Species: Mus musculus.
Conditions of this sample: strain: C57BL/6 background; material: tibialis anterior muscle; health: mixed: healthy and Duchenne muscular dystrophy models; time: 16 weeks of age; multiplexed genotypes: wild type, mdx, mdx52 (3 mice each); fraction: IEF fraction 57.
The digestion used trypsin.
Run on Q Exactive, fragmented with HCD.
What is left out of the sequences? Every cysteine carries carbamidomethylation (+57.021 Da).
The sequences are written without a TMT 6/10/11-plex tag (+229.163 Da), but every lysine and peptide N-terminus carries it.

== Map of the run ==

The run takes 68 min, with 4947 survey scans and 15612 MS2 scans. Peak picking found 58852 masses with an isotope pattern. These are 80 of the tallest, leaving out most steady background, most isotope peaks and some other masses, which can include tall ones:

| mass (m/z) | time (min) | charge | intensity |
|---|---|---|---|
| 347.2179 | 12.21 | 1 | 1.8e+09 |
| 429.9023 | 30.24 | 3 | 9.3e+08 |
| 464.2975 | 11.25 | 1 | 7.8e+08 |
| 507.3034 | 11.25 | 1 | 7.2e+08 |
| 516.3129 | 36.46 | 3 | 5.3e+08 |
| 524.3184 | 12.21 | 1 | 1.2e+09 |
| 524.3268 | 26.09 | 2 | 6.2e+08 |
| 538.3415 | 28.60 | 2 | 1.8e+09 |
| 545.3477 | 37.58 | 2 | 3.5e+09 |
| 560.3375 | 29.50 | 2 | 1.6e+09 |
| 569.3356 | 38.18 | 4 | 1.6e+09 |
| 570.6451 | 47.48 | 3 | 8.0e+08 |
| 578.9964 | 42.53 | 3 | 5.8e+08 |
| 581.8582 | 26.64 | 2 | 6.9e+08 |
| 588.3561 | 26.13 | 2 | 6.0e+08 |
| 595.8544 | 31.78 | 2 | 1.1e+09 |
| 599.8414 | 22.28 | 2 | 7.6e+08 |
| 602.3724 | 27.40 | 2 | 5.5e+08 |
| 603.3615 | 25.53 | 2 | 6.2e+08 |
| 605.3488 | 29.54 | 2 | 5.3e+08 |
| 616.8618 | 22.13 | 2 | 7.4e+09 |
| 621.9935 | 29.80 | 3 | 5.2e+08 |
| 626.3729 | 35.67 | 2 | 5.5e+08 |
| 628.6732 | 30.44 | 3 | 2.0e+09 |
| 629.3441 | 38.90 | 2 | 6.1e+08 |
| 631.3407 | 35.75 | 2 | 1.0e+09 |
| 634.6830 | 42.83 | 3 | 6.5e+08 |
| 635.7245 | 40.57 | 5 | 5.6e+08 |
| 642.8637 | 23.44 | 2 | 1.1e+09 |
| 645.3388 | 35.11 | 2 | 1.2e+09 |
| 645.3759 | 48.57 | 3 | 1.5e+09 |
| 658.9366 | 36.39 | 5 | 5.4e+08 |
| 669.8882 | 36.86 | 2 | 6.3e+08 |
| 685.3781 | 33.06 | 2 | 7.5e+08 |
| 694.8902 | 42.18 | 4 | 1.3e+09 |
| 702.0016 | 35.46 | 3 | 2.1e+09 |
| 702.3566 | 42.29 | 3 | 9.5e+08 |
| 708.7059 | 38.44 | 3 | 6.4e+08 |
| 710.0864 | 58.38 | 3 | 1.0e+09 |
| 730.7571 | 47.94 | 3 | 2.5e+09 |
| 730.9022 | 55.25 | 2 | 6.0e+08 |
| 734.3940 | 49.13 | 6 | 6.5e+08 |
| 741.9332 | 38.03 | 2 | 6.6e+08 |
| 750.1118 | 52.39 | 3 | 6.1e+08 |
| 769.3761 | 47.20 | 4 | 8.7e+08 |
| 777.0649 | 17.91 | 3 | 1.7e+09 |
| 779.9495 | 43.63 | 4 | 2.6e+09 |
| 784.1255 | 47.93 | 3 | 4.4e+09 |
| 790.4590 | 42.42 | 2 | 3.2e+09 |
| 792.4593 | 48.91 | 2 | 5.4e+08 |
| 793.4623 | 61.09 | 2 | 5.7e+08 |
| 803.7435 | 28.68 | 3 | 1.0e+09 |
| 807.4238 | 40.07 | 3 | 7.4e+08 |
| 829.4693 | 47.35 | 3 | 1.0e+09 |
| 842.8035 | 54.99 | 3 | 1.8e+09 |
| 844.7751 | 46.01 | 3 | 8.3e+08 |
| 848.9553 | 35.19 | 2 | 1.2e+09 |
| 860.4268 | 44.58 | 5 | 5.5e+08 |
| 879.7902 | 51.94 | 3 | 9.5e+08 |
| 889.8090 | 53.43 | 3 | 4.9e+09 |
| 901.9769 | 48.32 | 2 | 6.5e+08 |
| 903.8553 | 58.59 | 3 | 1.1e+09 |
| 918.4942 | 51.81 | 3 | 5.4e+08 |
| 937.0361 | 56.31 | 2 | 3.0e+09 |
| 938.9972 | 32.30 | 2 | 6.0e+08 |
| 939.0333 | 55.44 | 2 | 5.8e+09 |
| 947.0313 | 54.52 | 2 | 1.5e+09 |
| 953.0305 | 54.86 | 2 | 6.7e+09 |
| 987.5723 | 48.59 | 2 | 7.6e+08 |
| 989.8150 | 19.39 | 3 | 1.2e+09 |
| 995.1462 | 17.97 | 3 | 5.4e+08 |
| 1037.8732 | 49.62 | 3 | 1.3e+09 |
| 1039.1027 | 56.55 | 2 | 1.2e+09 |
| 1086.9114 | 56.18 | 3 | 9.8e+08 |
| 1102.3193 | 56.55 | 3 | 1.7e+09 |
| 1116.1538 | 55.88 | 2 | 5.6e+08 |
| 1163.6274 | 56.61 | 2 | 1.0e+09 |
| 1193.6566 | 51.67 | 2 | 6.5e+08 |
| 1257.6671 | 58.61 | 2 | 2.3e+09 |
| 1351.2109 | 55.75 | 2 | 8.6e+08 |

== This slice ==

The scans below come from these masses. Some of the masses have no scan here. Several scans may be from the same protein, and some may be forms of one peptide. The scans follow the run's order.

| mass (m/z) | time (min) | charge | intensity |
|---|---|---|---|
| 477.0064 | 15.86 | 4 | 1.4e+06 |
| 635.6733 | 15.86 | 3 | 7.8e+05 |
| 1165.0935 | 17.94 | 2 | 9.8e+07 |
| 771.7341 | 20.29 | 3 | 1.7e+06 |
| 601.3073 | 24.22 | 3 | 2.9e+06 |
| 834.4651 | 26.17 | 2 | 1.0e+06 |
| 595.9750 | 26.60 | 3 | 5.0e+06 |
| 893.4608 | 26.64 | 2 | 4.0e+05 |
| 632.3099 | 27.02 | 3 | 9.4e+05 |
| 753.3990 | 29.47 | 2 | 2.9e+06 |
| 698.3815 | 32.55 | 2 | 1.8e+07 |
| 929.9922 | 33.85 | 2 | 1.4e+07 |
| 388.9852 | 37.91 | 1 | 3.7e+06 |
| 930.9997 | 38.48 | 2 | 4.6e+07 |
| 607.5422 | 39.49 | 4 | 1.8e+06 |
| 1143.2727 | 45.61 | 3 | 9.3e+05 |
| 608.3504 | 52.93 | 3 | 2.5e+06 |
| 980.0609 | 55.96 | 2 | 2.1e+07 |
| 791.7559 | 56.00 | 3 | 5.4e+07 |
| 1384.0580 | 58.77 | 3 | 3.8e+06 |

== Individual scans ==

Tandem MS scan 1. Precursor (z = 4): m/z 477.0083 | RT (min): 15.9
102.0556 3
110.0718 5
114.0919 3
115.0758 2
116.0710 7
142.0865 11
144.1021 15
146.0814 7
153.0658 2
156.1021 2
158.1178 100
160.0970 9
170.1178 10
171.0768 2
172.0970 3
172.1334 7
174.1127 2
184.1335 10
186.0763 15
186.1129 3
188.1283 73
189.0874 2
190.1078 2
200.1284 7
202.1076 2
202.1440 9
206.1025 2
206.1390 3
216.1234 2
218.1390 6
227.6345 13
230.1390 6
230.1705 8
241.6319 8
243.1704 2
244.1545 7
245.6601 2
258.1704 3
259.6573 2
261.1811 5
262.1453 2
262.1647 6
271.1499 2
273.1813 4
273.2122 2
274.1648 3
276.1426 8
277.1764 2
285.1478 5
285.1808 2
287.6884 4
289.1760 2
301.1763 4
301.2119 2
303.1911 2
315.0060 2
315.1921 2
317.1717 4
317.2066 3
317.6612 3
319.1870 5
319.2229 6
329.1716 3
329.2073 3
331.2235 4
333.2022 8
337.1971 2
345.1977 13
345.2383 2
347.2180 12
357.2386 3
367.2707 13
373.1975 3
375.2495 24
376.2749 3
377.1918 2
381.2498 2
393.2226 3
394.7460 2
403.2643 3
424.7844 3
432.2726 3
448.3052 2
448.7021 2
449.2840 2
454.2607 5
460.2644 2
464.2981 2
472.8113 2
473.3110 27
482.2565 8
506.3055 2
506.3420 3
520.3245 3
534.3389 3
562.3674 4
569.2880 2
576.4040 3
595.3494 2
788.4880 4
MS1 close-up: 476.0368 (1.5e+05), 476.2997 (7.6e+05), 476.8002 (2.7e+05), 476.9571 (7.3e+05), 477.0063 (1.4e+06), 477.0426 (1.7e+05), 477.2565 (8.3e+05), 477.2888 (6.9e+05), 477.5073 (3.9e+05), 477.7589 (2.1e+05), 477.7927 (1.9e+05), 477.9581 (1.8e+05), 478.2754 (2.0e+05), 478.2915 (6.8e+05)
Possible sequences:
#1 DHSM(ox)EDPDKK (0.98)
Peaks accounted for:
y1: 376.2749
y2^2+: 367.2707
y3^2+: 424.7844
y4^2+: 473.3110
y6^2+: 595.3494
b1: 345.1977
b2: 482.2565
b2^2+: 241.6319
b3: 569.2880
b3^2+: 285.1478
b3-H2O^2+: 276.1426
a2: 454.2607
immonium E: 102.0556
immonium H: 110.0718
tag ion: 230.1705

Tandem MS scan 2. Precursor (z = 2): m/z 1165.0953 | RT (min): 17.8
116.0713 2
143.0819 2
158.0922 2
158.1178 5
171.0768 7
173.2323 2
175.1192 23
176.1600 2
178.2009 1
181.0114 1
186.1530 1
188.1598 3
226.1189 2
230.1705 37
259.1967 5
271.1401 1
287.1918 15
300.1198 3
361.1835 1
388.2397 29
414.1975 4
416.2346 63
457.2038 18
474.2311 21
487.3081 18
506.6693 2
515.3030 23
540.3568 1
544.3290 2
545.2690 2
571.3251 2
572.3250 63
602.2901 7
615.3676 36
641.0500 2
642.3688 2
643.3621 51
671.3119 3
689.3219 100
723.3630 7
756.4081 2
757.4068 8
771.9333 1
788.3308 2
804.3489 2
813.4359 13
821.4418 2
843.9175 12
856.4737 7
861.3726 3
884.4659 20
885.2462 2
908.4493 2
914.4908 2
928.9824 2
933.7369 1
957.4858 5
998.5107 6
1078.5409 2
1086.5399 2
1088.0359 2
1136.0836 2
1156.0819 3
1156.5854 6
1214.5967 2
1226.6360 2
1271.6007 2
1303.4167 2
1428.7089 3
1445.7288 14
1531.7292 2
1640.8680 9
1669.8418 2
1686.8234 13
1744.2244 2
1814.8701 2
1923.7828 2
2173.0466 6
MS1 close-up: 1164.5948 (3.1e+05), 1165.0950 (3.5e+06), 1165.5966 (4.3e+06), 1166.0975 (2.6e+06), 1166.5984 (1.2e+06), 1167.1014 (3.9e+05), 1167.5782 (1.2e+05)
Possible sequences:
#1 GEVGAP(ox)GAP(ox)GGKGDSGAP(ox)GER (0.75)
Peaks accounted for:
y1: 175.1192
y3: 361.1835
y4: 474.2311
y5: 545.2690
y6: 602.2901
y7: 689.3219
y8: 804.3489
y9: 861.3726
y13: 1445.7288
y13^2+: 723.3630
y16: 1686.8234
y16^2+: 843.9175
y18: 1814.8701
y19^2+: 957.4858
b1: 287.1918
b2: 416.2346
b3: 515.3030
b4: 572.3250
b5: 643.3621
b6: 756.4081
b7: 813.4359
b8: 884.4659
b14: 1640.8680
y1-NH3: 158.0922
y4-NH3: 457.2038
y7-H2O: 671.3119
a1: 259.1967
a2: 388.2397
a3: 487.3081
a4: 544.3290
a5: 615.3676
a8: 856.4737
precursor-H2O^2+: 1156.0819
precursor-NH3^2+: 1156.5854
internal P(ox)G-CO: 143.0819
internal P(ox)G: 171.0768
internal P(ox)GE: 300.1198
internal P(ox)GGKGD: 757.4068
tag ion: 230.1705

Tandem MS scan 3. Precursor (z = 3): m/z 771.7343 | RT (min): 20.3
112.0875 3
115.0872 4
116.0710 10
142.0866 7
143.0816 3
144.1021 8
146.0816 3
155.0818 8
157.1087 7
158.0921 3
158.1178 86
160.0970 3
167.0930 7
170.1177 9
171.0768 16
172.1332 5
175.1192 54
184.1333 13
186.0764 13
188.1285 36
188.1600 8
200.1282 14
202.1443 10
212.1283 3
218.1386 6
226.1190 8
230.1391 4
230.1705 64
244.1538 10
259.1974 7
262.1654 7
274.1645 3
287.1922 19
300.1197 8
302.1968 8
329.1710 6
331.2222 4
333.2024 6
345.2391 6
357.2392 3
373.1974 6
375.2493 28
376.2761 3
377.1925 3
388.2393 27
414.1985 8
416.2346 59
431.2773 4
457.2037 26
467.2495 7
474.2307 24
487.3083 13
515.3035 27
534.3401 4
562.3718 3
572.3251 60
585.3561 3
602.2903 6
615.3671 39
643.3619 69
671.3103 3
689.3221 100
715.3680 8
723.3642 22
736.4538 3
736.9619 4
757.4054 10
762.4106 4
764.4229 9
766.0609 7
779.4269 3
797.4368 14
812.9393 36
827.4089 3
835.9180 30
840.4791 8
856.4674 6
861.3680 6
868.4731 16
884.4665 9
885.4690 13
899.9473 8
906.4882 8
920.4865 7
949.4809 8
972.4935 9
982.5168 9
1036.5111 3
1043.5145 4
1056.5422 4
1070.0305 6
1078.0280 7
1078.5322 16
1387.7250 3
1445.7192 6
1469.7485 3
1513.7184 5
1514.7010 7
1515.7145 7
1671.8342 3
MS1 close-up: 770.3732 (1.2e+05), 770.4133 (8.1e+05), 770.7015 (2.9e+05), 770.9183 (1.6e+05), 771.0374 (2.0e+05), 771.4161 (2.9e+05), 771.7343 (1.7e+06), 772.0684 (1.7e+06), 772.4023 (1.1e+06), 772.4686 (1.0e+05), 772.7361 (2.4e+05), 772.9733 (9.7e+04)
Possible sequences:
#1 GEVGAPGAP(ox)GGKGDSGAP(ox)GER (0.70)
Peaks accounted for:
y1: 175.1192
y4: 474.2307
y6: 602.2903
y7: 689.3221
y9: 861.3680
y13: 1445.7192
y13^2+: 723.3642
y16^2+: 835.9180
y18^2+: 899.9473
y19^2+: 949.4809
b1: 287.1922
b2: 416.2346
b3: 515.3035
b4: 572.3251
b5: 643.3619
b7: 797.4368
b8: 868.4731
b14^2+: 812.9393
b17^2+: 920.4865
y1-H2O: 157.1087
y1-NH3: 158.0921
y4-NH3: 457.2037
y7-H2O: 671.3103
y16-NH3^2+: 827.4089
b7-H2O: 779.4269
a1: 259.1974
a2: 388.2393
a3: 487.3083
a5: 615.3671
a8: 840.4791
precursor-NH3^3+: 766.0609
internal P(ox)G-CO: 143.0816
internal PG: 155.0818
internal P(ox)G: 171.0768
internal GAP: 226.1190
internal P(ox)GE: 300.1197
internal P(ox)GGK: 585.3561
internal P(ox)GGKGD: 757.4054
immonium R-NH3: 112.0875
tag ion: 230.1705

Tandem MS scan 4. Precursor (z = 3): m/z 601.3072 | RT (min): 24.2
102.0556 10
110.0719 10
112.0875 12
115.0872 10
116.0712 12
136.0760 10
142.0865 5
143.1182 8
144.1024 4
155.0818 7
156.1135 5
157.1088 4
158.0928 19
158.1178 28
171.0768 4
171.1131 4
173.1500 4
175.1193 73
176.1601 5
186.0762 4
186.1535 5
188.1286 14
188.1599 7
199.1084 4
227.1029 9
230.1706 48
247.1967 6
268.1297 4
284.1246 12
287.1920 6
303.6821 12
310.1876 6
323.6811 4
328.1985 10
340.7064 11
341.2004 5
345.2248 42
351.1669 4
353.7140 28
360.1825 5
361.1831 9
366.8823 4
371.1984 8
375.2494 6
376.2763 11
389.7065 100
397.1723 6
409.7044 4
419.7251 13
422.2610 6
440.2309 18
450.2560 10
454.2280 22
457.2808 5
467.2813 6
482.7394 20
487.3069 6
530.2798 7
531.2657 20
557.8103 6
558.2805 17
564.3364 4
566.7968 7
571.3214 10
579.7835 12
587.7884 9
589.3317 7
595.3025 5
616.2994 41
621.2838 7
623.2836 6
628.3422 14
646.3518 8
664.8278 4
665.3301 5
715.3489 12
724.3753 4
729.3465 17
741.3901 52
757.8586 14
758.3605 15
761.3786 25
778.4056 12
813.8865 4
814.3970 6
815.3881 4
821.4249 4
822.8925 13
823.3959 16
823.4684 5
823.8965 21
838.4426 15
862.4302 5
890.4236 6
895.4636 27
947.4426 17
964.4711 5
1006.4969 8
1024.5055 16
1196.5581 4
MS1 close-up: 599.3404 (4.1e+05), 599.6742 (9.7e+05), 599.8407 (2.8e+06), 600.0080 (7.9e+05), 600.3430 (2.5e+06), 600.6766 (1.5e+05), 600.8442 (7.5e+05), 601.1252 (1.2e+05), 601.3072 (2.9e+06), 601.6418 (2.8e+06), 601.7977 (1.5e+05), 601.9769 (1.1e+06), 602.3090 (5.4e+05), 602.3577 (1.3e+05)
Possible sequences:
#1 GYRGDEGPP(ox)GPEGLR (0.90)
Peaks accounted for:
y1: 175.1193
y3: 345.2248
y5: 571.3214
y6: 628.3422
y7: 741.3901
y7^2+: 371.1984
y8: 838.4426
y8^2+: 419.7251
y9: 895.4636
y10: 1024.5055
y12: 1196.5581
y14^2+: 758.3605
b1: 287.1920
b2: 450.2560
b3^2+: 303.6821
b5: 778.4056
b5^2+: 389.7065
b6^2+: 454.2280
b7: 964.4711
b7^2+: 482.7394
b8^2+: 531.2657
b9^2+: 587.7884
b10^2+: 616.2994
b11^2+: 664.8278
b12^2+: 729.3465
b13^2+: 757.8586
b14^2+: 814.3970
y1-H2O: 157.1088
y1-NH3: 158.0928
y3-NH3: 328.1985
y10-H2O: 1006.4969
b3-NH3: 589.3317
b4-NH3: 646.3518
b4-NH3^2+: 323.6811
b5-NH3: 761.3786
b6-NH3: 890.4236
b7-NH3: 947.4426
a2: 422.2610
precursor-H2O^3+: 595.3025
internal GL-CO: 143.1182
internal GP: 155.0818
internal P(ox)G: 171.0768
internal GL: 171.1131
internal PE-CO: 199.1084
internal PE: 227.1029
internal GPP(ox): 268.1297
internal EGP: 284.1246
internal EGPP(ox): 397.1723
immonium E: 102.0556
immonium R-NH3: 112.0875
immonium Y: 136.0760
tag ion: 230.1706
b11^2+ 13C: 665.3301

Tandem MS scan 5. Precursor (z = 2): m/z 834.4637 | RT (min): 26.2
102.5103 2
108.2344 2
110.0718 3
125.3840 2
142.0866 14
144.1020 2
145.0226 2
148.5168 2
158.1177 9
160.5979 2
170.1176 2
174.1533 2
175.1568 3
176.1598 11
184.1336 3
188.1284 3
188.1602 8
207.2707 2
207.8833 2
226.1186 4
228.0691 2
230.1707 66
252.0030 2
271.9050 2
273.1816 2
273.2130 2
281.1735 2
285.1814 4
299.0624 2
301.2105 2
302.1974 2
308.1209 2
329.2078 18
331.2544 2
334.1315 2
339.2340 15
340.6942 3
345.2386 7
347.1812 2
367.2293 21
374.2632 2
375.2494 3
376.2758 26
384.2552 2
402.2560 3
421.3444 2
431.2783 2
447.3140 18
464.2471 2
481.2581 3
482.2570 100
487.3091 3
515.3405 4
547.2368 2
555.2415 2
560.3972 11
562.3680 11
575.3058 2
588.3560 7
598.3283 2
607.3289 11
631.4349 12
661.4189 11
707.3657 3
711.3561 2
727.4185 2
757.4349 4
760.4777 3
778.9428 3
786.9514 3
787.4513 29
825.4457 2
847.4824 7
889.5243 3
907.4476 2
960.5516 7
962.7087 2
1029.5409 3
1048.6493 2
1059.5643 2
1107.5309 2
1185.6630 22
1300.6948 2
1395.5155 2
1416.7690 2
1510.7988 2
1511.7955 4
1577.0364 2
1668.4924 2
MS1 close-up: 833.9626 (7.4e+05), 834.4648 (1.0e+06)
Possible sequences:
#1 HDPQAEEALAK via the M+1 peak (0.99)
Peaks accounted for:
y1: 376.2758
y2: 447.3140
y3: 560.3972
y4: 631.4349
y5: 760.4777
y6: 889.5243
y7: 960.5516
y9: 1185.6630
y10: 1300.6948
b1: 367.2293
b2: 482.2570
b4: 707.3657
b6: 907.4476
b8: 1107.5309
b2-H2O: 464.2471
a1: 339.2340
precursor-NH3^2+: 825.4457
internal PQ: 226.1186
internal PQAEE: 555.2415
immonium H: 110.0718
tag ion: 230.1707

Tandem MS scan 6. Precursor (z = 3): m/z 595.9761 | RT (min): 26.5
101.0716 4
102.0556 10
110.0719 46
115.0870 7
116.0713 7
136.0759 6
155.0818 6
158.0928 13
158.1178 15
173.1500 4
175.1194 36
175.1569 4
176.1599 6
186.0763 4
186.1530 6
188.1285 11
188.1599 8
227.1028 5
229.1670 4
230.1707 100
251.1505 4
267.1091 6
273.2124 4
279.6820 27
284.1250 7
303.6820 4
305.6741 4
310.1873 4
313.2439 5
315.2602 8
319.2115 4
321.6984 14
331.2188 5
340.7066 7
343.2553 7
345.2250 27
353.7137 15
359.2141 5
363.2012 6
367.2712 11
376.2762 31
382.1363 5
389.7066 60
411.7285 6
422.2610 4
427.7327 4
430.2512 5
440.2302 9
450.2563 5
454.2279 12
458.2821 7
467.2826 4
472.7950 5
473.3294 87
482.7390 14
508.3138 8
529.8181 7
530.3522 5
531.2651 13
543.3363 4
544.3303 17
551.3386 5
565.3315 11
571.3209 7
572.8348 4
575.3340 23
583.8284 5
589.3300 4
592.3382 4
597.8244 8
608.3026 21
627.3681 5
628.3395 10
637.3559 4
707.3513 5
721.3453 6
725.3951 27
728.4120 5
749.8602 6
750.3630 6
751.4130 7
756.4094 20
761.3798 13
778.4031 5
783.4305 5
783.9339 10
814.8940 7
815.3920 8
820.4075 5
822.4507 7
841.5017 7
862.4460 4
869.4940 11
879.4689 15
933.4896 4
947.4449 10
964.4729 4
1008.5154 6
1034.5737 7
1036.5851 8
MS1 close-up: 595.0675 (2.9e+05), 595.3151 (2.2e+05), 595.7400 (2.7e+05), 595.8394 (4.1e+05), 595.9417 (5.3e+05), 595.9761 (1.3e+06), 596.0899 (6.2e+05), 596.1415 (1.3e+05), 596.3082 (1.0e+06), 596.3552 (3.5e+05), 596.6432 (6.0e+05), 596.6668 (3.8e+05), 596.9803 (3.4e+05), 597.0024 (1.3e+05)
Against scan 4, the neutral mass is about 15.99 Da lighter. The peaks in common include scan 4's b6^2+, b7, b7^2+, b8^2+, y1, y3, y5 and y6. Moved by the same mass, divided by the ion's charge: that scan's b10^2+ to 608.3026, b12^2+ to 721.3453, b13^2+ to 749.8602, y7 to 725.3951, y7^2+ to 363.2012.
Possible sequences:
#1 GYRGDEGPPGPEGLR (0.99)
Peaks accounted for:
y1: 175.1194
y3: 345.2250
y5: 571.3209
y6: 628.3395
y7: 725.3951
y7^2+: 363.2012
y8: 822.4507
y8^2+: 411.7285
y9: 879.4689
y10: 1008.5154
y14^2+: 750.3630
b2: 450.2563
b3^2+: 303.6820
b5: 778.4031
b5^2+: 389.7066
b6^2+: 454.2279
b7: 964.4729
b7^2+: 482.7390
b8^2+: 531.2651
b10^2+: 608.3026
b12^2+: 721.3453
b13^2+: 749.8602
y1-NH3: 158.0928
y9-NH3: 862.4460
b3-NH3: 589.3300
b5-NH3: 761.3798
b7-NH3: 947.4449
a2: 422.2610
internal EGP: 284.1250
immonium E: 102.0556
immonium Y: 136.0759
tag ion: 230.1707

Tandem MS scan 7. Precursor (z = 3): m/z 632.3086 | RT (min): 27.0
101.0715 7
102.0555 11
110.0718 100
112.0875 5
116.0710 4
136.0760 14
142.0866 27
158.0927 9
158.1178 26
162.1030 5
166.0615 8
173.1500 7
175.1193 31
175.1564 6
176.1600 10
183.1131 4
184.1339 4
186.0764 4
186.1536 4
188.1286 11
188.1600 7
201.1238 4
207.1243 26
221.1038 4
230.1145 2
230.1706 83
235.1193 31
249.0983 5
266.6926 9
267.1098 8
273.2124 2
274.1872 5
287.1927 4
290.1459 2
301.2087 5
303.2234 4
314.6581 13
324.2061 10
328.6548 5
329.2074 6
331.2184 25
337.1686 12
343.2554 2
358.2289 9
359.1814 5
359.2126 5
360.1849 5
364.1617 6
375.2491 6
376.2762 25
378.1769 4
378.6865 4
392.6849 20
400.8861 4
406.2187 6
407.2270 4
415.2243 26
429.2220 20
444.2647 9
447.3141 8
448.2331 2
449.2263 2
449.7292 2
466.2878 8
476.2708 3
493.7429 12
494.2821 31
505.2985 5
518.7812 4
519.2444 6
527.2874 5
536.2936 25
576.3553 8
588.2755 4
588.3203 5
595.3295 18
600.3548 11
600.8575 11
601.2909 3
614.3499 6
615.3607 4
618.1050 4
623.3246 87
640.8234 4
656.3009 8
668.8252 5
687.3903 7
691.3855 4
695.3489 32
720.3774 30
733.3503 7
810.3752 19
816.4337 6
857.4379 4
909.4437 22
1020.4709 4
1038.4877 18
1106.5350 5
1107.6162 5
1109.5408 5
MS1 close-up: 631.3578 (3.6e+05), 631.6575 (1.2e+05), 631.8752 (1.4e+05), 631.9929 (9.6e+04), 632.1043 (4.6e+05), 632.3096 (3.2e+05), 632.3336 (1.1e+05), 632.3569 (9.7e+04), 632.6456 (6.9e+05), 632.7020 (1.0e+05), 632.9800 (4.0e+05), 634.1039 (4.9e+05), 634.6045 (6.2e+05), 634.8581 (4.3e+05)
Possible sequences:
#1 TYEPHEVDATQGYR (0.99)
Peaks accounted for:
y1: 175.1193
y6: 695.3489
y7: 810.3752
y8: 909.4437
y9: 1038.4877
y10^2+: 588.2755
b1: 331.2184
b2: 494.2821
b3: 623.3246
b4: 720.3774
b5: 857.4379
b5^2+: 429.2220
b6^2+: 493.7429
y1-NH3: 158.0927
y3-NH3: 378.1769
y9-H2O: 1020.4709
b2-H2O: 476.2708
a1: 303.2234
a2: 466.2878
a3: 595.3295
internal PH-CO: 207.1243
internal TQ: 230.1145
internal PH: 235.1193
internal HE-H2O: 249.0983
internal HE: 267.1098
internal EPH: 364.1617
immonium Q: 101.0715
immonium E: 102.0555
immonium H: 110.0718
immonium R-NH3: 112.0875
immonium Y: 136.0760
tag ion: 230.1706

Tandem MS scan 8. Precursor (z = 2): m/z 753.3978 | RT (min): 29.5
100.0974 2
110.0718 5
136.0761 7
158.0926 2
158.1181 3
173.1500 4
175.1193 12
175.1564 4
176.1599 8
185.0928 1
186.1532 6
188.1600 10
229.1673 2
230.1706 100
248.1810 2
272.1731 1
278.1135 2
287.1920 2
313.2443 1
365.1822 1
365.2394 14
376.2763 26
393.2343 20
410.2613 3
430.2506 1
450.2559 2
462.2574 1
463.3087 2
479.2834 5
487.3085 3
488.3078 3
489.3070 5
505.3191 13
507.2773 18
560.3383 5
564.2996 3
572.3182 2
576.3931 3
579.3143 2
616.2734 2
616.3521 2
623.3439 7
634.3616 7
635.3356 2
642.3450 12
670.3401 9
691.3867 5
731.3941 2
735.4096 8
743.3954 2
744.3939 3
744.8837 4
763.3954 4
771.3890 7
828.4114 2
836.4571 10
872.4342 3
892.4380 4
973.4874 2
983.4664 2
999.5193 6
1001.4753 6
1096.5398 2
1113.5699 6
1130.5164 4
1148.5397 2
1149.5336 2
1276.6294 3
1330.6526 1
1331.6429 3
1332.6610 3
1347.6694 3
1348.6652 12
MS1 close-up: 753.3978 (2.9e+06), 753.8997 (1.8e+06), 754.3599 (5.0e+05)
Possible sequences:
#1 YNYTTEEK (0.99)
Peaks accounted for:
y1: 376.2763
y2: 505.3191
y3: 634.3616
y4: 735.4096
y5: 836.4571
y6: 999.5193
y7: 1113.5699
b1: 393.2343
b2: 507.2773
b3: 670.3401
b4: 771.3890
b5: 872.4342
b6: 1001.4753
b7: 1130.5164
y2-H2O: 487.3085
y3-H2O: 616.3521
y7-NH3: 1096.5398
b6-H2O: 983.4664
a1: 365.2394
a2: 479.2834
a3: 642.3450
a4: 743.3954
a6: 973.4874
precursor-H2O^2+: 744.3939
precursor-NH3^2+: 744.8837
internal NY: 278.1135
immonium Y: 136.0761
tag ion: 230.1706
Probably mixed in: GYNAQEYYDR/2 at m/z 754.36, with y1 175.1193, b2 450.2559, b3 564.2996, y4 616.2734, b4 635.3356, b5 763.3954, b6 892.4380

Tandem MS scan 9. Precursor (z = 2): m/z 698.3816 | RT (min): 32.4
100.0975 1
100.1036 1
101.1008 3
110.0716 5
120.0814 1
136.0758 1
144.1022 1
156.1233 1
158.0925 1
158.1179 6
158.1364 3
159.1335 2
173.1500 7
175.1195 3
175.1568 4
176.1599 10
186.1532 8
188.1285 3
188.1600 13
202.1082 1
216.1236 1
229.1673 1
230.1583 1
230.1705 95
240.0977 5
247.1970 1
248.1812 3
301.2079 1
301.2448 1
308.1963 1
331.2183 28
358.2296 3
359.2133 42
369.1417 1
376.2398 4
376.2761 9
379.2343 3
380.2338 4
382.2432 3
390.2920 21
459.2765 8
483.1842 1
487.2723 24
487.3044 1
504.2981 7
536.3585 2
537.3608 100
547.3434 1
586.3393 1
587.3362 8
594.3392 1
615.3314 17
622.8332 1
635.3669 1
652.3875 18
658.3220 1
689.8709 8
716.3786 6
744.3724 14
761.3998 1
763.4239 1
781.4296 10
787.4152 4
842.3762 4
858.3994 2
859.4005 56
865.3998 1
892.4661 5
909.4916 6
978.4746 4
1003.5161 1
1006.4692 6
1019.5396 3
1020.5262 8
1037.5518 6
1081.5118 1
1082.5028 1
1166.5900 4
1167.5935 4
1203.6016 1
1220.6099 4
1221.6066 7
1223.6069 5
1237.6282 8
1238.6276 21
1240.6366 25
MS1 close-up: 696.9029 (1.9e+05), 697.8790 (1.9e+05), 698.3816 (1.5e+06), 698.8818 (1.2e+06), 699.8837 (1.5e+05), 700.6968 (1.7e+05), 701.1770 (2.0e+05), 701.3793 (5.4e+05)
Possible sequences: no confident match

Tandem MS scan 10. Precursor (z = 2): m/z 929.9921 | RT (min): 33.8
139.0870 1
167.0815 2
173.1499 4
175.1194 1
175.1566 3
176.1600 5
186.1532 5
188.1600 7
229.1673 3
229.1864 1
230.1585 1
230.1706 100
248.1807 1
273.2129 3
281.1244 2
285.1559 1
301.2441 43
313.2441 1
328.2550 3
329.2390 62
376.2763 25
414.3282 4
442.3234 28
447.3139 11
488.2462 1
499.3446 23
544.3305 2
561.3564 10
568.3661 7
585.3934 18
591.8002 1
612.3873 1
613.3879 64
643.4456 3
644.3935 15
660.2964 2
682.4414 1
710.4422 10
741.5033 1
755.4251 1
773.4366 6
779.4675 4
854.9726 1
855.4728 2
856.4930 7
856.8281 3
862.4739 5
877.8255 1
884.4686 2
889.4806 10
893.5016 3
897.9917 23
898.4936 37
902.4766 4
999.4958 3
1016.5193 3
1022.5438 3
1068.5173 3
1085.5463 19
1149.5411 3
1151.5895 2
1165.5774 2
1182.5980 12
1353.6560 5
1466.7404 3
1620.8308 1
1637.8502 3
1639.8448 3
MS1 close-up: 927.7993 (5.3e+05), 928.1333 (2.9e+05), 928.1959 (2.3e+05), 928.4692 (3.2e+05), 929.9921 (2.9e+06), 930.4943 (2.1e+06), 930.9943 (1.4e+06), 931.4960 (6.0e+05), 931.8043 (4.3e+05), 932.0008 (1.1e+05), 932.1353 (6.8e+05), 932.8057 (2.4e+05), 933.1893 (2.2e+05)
Possible sequences:
#1 VLGNPS(-h2o)NEEM(ox)NAK (0.65)
#2 VLGNPSNE(-h2o)EM(ox)NAK (0.20)
The peaks do not settle the modification site.
Peaks accounted for (best match):
y1: 376.2763
y2: 447.3139
y3: 561.3564
y8: 1149.5411
b1: 329.2390
b2: 442.3234
b3: 499.3446
b4: 613.3879
b5: 710.4422
b6: 779.4675
b7: 893.5016
b8: 1022.5438
b9: 1151.5895
y3-NH3: 544.3305
y4-CH4SO: 644.3935
y5-CH4SO: 773.4366
y6-CH4SO: 902.4766
y7-CH4SO: 1016.5193
y8-CH4SO: 1085.5463
y9-CH4SO: 1182.5980
y11-CH4SO: 1353.6560
y12-CH4SO: 1466.7404
a1: 301.2441
a2: 414.3282
a4: 585.3934
a5: 682.4414
precursor-CH4SO^2+: 897.9917
internal PS(-h2o)-CO: 139.0870
internal PS(-h2o): 167.0815
internal NPS(-h2o): 281.1244
internal LGN: 285.1559
tag ion: 230.1706
precursor-CH4SO^2+ 13C: 898.4936

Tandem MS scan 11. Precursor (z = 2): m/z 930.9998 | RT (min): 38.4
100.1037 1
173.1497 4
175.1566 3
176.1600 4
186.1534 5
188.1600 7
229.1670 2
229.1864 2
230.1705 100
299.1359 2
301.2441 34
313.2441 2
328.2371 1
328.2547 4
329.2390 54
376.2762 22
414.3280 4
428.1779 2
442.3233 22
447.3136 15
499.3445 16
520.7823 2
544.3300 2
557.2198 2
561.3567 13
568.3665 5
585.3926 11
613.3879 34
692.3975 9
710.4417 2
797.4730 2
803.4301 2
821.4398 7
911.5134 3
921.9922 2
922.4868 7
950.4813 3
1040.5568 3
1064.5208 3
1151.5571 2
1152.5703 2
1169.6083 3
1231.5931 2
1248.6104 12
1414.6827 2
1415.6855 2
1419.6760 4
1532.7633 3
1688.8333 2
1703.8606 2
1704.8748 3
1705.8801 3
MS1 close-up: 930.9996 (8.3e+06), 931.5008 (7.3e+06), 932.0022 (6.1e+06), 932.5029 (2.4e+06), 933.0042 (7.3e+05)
Possible sequences:
#1 VLGNPSNEEMNAK (0.99)
Peaks accounted for:
y1: 376.2762
y2: 447.3136
y3: 561.3567
y4: 692.3975
y5: 821.4398
y6: 950.4813
y7: 1064.5208
y8: 1151.5571
y9: 1248.6104
y11: 1419.6760
y12: 1532.7633
b1: 329.2390
b2: 442.3233
b3: 499.3445
b4: 613.3879
b5: 710.4417
b6: 797.4730
b7: 911.5134
b8: 1040.5568
b9: 1169.6083
b11: 1414.6827
y3-NH3: 544.3300
y5-H2O: 803.4301
y9-NH3: 1231.5931
b9-NH3: 1152.5703
a1: 301.2441
a2: 414.3280
a4: 585.3926
precursor-H2O^2+: 921.9922
precursor-NH3^2+: 922.4868
internal NPS: 299.1359
internal PSNE: 428.1779
internal PSNEE: 557.2198
tag ion: 230.1705
b11 13C: 1415.6855

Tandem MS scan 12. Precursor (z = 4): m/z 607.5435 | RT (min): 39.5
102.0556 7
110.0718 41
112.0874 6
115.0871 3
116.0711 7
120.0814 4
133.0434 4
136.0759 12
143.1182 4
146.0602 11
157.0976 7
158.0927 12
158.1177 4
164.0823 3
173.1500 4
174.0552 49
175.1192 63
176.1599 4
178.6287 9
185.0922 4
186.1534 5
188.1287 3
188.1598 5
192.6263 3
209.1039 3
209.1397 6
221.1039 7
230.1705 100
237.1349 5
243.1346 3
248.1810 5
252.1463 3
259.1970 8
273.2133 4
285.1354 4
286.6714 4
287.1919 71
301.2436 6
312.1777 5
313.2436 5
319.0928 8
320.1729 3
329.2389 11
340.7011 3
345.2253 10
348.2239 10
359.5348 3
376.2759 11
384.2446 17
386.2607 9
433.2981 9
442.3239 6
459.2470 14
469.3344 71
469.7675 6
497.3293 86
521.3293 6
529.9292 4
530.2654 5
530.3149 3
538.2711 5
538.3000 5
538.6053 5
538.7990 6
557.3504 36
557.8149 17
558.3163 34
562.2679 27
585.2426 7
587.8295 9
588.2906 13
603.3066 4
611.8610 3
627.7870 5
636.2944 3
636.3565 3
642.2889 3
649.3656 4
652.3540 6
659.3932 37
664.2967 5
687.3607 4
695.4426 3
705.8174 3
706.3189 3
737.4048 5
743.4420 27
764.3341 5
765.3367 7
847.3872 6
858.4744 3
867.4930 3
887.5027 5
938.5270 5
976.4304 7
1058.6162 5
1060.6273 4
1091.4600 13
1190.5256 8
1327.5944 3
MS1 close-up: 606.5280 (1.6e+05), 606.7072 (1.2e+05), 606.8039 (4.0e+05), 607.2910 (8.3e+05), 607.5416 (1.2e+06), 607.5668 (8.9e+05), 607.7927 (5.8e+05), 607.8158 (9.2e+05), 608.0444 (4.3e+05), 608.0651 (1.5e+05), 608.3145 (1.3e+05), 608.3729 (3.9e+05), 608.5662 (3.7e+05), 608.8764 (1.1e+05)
Possible sequences:
#1 GPLPSN(deam)GVM(ox)HVDECVEFHR via the M+1 peak (0.90)
Peaks accounted for:
y1: 175.1192
y2: 312.1777
y3: 459.2470
y4: 588.2906
y5: 687.3607
y6: 847.3872
y7: 976.4304
y8: 1091.4600
y9: 1190.5256
y10: 1327.5944
y10^2+: 664.2967
b1: 287.1919
b2: 384.2446
b3: 497.3293
y1-NH3: 158.0927
a1: 259.1970
a3: 469.3344
immonium E: 102.0556
immonium H: 110.0718
immonium R-NH3: 112.0874
immonium F: 120.0814
immonium C(cam): 133.0434
tag ion: 230.1705

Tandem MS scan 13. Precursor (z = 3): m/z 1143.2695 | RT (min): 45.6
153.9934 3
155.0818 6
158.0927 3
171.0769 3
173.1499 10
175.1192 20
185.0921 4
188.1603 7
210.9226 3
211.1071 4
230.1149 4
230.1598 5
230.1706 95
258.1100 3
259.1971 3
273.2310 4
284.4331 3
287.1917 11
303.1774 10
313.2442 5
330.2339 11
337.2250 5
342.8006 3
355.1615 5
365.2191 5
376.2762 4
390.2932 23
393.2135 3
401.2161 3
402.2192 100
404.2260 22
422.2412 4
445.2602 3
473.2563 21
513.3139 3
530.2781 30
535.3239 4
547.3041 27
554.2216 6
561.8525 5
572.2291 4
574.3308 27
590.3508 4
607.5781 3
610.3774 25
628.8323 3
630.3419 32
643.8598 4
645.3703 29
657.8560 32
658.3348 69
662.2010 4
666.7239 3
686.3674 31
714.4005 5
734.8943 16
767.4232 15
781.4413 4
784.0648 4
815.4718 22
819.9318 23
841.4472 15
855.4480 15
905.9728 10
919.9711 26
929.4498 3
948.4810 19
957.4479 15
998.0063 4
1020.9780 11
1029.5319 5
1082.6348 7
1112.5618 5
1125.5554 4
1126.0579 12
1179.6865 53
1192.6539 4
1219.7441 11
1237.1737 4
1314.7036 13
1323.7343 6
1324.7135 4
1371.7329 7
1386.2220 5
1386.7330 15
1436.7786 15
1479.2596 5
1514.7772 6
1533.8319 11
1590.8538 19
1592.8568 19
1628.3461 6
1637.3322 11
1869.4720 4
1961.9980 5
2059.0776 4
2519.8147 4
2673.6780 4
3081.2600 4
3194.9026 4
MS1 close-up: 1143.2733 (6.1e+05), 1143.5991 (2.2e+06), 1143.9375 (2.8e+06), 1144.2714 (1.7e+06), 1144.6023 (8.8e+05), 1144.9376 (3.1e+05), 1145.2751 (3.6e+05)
Possible sequences:
#1 GDAGQP(ox)GEKGPP(ox)GAQGPP(ox)GSPGPLGIAGLTGAR (0.70)
Peaks accounted for:
y1: 175.1192
y3: 303.1774
y4: 404.2260
y6: 574.3308
y7: 645.3703
y9: 815.4718
y11^2+: 513.3139
y12: 1082.6348
y13: 1179.6865
y13^2+: 590.3508
y15: 1323.7343
y16: 1436.7786
y17: 1533.8319
y17^2+: 767.4232
y18: 1590.8538
b1: 287.1917
b2: 402.2192
b3: 473.2563
b4: 530.2781
b5: 658.3348
b8: 957.4479
b9: 1314.7036
b9^2+: 657.8560
b10: 1371.7329
b10^2+: 686.3674
b11^2+: 734.8943
b13^2+: 819.9318
b14^2+: 855.4480
y1-NH3: 158.0927
a1: 259.1971
a3: 445.2602
a5: 630.3419
a8: 929.4498
internal GP: 155.0818
internal P(ox)G: 171.0769
internal SP: 185.0921
internal PP(ox): 211.1071
internal TGA: 230.1149
internal P(ox)GS: 258.1100
internal PP(ox)GS: 355.1615
internal PGPL: 365.2191
internal PGPLG: 422.2412
internal PGPLGI: 535.3239
internal P(ox)GEKG: 714.4005
tag ion: 230.1706

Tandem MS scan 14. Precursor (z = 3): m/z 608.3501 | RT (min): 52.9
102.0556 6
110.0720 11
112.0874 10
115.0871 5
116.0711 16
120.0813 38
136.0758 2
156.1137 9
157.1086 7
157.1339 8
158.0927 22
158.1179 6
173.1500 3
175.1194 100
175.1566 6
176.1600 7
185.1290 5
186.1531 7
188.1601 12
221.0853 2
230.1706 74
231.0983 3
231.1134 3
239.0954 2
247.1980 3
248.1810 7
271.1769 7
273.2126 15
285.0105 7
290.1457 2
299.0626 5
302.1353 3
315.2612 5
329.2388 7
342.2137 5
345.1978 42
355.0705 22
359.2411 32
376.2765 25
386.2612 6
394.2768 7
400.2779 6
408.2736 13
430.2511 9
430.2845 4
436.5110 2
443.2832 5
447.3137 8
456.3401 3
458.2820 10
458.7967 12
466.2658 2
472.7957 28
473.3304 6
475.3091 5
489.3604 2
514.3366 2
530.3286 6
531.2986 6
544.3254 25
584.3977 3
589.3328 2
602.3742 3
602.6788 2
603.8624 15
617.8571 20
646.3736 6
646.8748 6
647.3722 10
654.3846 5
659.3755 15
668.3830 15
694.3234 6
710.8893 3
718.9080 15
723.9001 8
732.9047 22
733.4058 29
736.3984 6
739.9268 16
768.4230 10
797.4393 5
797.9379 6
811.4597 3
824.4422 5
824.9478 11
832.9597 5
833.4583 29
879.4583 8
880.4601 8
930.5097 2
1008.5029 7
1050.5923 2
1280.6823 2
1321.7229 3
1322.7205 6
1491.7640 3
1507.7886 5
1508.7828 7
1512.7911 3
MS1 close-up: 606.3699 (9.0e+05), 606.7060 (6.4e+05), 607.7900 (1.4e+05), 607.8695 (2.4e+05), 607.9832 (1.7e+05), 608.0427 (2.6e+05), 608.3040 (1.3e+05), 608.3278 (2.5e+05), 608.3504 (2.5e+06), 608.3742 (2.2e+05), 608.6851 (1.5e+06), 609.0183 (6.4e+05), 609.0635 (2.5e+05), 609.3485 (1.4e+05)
Possible sequences:
#1 DLKEE(me)FTEALR (0.90)
Peaks accounted for:
y1: 175.1194
y3: 359.2411
y5: 589.3328
y6: 736.3984
y7: 879.4583
y8: 1008.5029
y10^2+: 739.9268
b1: 345.1978
b2: 458.2820
b3^2+: 408.2736
b4^2+: 472.7957
b5^2+: 544.3254
b6^2+: 617.8571
b7^2+: 668.3830
b8^2+: 732.9047
b9^2+: 768.4230
y1-H2O: 157.1086
y1-NH3: 158.0927
y2-NH3: 271.1769
y3-NH3: 342.2137
b7-H2O^2+: 659.3755
b8-H2O^2+: 723.9001
a2: 430.2845
precursor-NH3^3+: 602.6788
internal AL-CO: 157.1339
internal AL: 185.1290
internal TE: 231.0983
internal TEA: 302.1353
immonium E: 102.0556
immonium R-NH3: 112.0874
immonium F: 120.0813
tag ion: 230.1706
b8^2+ 13C: 733.4058
y7 13C: 880.4601

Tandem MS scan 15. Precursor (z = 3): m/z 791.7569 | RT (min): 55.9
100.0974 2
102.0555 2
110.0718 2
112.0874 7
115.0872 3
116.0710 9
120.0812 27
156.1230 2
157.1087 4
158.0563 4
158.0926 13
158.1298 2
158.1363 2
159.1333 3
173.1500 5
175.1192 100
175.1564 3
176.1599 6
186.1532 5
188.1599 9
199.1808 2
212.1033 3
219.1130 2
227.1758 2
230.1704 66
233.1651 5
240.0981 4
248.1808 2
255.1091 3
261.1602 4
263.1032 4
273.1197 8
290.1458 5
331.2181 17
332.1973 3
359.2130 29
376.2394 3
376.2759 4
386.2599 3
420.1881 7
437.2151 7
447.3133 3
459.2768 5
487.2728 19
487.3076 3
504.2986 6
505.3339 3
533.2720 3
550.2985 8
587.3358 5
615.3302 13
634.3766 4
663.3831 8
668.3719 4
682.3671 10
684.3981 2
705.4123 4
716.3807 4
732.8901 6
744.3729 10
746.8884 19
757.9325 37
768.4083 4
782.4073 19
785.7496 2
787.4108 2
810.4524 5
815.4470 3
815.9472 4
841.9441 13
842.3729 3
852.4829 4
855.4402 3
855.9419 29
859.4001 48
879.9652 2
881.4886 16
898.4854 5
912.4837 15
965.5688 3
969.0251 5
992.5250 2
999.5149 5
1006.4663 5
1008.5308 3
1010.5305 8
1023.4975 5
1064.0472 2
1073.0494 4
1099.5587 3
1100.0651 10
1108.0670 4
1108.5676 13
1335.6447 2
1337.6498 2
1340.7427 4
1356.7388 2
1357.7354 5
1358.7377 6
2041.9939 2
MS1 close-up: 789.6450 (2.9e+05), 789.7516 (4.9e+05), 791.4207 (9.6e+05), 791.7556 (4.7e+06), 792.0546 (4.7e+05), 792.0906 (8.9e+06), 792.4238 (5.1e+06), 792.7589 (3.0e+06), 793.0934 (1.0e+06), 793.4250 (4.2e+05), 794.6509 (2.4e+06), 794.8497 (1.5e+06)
Possible sequences:
#1 EQQEDFKEAFLLFDR (0.99)
Peaks accounted for:
y1: 175.1192
y2: 290.1458
y3: 437.2151
y3^2+: 219.1130
y4: 550.2985
y5: 663.3831
y5^2+: 332.1973
y6: 810.4524
y7: 881.4886
y8: 1010.5305
y9^2+: 684.3981
y10^2+: 757.9325
y11^2+: 815.4470
y12^2+: 879.9652
b1: 359.2130
b2: 487.2728
b3: 615.3302
b4: 744.3729
b5: 859.4001
b6: 1006.4663
b7^2+: 682.3671
b8^2+: 746.8884
b9^2+: 782.4073
b10^2+: 855.9419
b11^2+: 912.4837
b12^2+: 969.0251
b14^2+: 1100.0651
y1-H2O: 157.1087
y1-NH3: 158.0926
y2-NH3: 273.1197
y3-NH3: 420.1881
y4-NH3: 533.2720
y8-H2O: 992.5250
y14-NH3^2+: 999.5149
b5-NH3: 842.3729
a1: 331.2181
a2: 459.2768
a3: 587.3358
a4: 716.3807
precursor-H2O^3+: 785.7496
internal LL-CO: 199.1808
internal LL: 227.1758
internal FL-CO: 233.1651
internal FL: 261.1602
internal DF: 263.1032
internal KE: 487.3076
internal FK: 505.3339
internal FKE: 634.3766
internal FKEA: 705.4123
immonium E: 102.0555
immonium R-NH3: 112.0874
immonium F: 120.0812
tag ion: 230.1704
y11^2+ 13C: 815.9472

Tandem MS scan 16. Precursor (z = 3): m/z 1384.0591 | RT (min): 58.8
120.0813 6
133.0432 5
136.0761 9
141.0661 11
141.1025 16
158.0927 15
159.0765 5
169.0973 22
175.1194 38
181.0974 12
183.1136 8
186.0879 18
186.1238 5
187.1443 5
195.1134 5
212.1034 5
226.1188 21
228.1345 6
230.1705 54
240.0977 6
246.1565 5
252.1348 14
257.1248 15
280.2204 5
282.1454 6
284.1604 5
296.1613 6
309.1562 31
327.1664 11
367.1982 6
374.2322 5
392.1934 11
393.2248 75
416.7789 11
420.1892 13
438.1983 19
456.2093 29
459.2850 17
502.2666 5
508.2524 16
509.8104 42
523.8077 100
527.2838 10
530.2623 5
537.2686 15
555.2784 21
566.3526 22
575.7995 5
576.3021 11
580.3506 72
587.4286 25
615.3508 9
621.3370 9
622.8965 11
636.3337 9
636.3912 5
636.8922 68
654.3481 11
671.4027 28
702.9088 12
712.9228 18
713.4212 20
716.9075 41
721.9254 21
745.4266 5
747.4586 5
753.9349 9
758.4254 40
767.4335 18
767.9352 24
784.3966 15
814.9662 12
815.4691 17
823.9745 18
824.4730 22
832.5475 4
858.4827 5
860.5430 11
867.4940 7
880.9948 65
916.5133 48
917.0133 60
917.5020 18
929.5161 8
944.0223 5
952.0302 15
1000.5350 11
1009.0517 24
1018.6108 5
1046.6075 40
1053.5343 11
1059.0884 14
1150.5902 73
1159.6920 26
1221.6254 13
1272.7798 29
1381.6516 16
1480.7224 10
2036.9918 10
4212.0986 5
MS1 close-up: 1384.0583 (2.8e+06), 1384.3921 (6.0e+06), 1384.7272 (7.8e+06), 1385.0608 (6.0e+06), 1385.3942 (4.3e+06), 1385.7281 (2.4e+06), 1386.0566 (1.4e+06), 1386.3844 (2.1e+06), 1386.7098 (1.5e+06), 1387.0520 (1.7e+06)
Possible sequences:
#1 KCLGELICTLNAANVPAGTEVVCAPPTAYIDFAR (0.99)
Peaks accounted for:
y1: 175.1194
y2: 246.1565
y3: 393.2248
y4: 508.2524
y5: 621.3370
y6: 784.3966
y9: 1053.5343
y10: 1150.5902
y10^2+: 575.7995
y11: 1221.6254
y12: 1381.6516
y13: 1480.7224
b1: 587.4286
b2: 747.4586
b2^2+: 374.2322
b3: 860.5430
b4^2+: 459.2850
b5: 1046.6075
b5^2+: 523.8077
b6: 1159.6920
b6^2+: 580.3506
b7: 1272.7798
b7^2+: 636.8922
b8^2+: 716.9075
b9^2+: 767.4335
b10^2+: 823.9745
b11^2+: 880.9948
b12^2+: 916.5133
b13^2+: 952.0302
b14^2+: 1009.0517
y1-NH3: 158.0927
b9-H2O^2+: 758.4254
b10-H2O^2+: 814.9662
b14-NH3^2+: 1000.5350
a3: 832.5475
a5: 1018.6108
internal GT-H2O: 141.0661
internal PA-CO: 141.1025
internal GT: 159.0765
internal PA: 169.0973
internal NA: 186.0879
internal PP: 195.1134
internal PAG: 226.1188
internal LN: 228.1345
internal NAA: 257.1248
internal PPT: 296.1613
internal PAGT: 327.1664
internal APPT: 367.1982
internal PAGTE: 456.2093
internal PPTAY: 530.2623
internal PAGTEV: 555.2784
immonium F: 120.0813
immonium C(cam): 133.0432
immonium Y: 136.0761
tag ion: 230.1705
b9^2+ 13C: 767.9352
b10-H2O^2+ 13C: 815.4691
b10^2+ 13C: 824.4730
b12^2+ 13C: 917.0133

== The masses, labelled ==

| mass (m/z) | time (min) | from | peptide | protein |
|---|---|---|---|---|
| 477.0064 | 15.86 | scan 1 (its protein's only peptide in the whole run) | DHSM(ox)EDPDKK | Ube2o (rests on one peptide) |
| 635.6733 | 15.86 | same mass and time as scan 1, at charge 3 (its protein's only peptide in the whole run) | DHSM(ox)EDPDKK | Ube2o (rests on one peptide) |
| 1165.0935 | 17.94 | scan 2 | GEVGAP(ox)GAP(ox)GGKGDSGAP(ox)GER (uncertain) | Col3a1, if the peptide is right |
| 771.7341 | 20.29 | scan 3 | GEVGAPGAP(ox)GGKGDSGAP(ox)GER (uncertain) | Col3a1, if the peptide is right |
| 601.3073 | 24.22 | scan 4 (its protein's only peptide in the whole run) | GYRGDEGPP(ox)GPEGLR | Col6a1 (rests on one peptide) |
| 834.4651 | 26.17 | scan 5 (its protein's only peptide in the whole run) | HDPQAEEALAK via the M+1 peak | Stag1 (rests on one peptide) |
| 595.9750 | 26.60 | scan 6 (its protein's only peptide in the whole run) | GYRGDEGPPGPEGLR | Col6a1 (rests on one peptide) |
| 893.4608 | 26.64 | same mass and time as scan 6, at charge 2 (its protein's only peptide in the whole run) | GYRGDEGPPGPEGLR | Col6a1 (rests on one peptide) |
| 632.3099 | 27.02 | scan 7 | TYEPHEVDATQGYR | Gys1 |
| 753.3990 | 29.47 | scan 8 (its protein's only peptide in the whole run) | YNYTTEEK | Cyfip1 (rests on one peptide) |
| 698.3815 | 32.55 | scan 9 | unknown | - |
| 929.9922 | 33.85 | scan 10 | VLGNPS(-h2o)NEEM(ox)NAK (site uncertain) | Myl1 |
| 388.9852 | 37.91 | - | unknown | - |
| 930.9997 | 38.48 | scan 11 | VLGNPSNEEMNAK | Myl1 |
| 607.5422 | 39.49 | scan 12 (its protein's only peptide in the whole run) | GPLPSN(deam)GVM(ox)HVDECVEFHR via the M+1 peak | Cyfip1 (rests on one peptide) |
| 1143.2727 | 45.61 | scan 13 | GDAGQP(ox)GEKGPP(ox)GAQGPP(ox)GSPGPLGIAGLTGAR (uncertain) | Col3a1, if the peptide is right |
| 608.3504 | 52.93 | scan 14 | DLKEE(me)FTEALR | Tpp2 |
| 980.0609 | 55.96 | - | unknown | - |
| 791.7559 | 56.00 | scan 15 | EQQEDFKEAFLLFDR | Myl1 |
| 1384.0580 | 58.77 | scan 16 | KCLGELICTLNAANVPAGTEVVCAPPTAYIDFAR | Tpi1 |

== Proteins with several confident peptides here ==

- Scans 8 and 12: 2 peptides of Cytoplasmic FMR1-interacting protein 1 (Cyfip1, Q7TMB8). These scans cover residues 441-448 and 1111-1129 of its 1253 residues.
- Scans 10, 11 and 15: 2 peptides of Myosin light chain 1/3, skeletal muscle isoform (Myl1, P05977). These scans cover residues 44-58 and 88-100 of its 188 residues.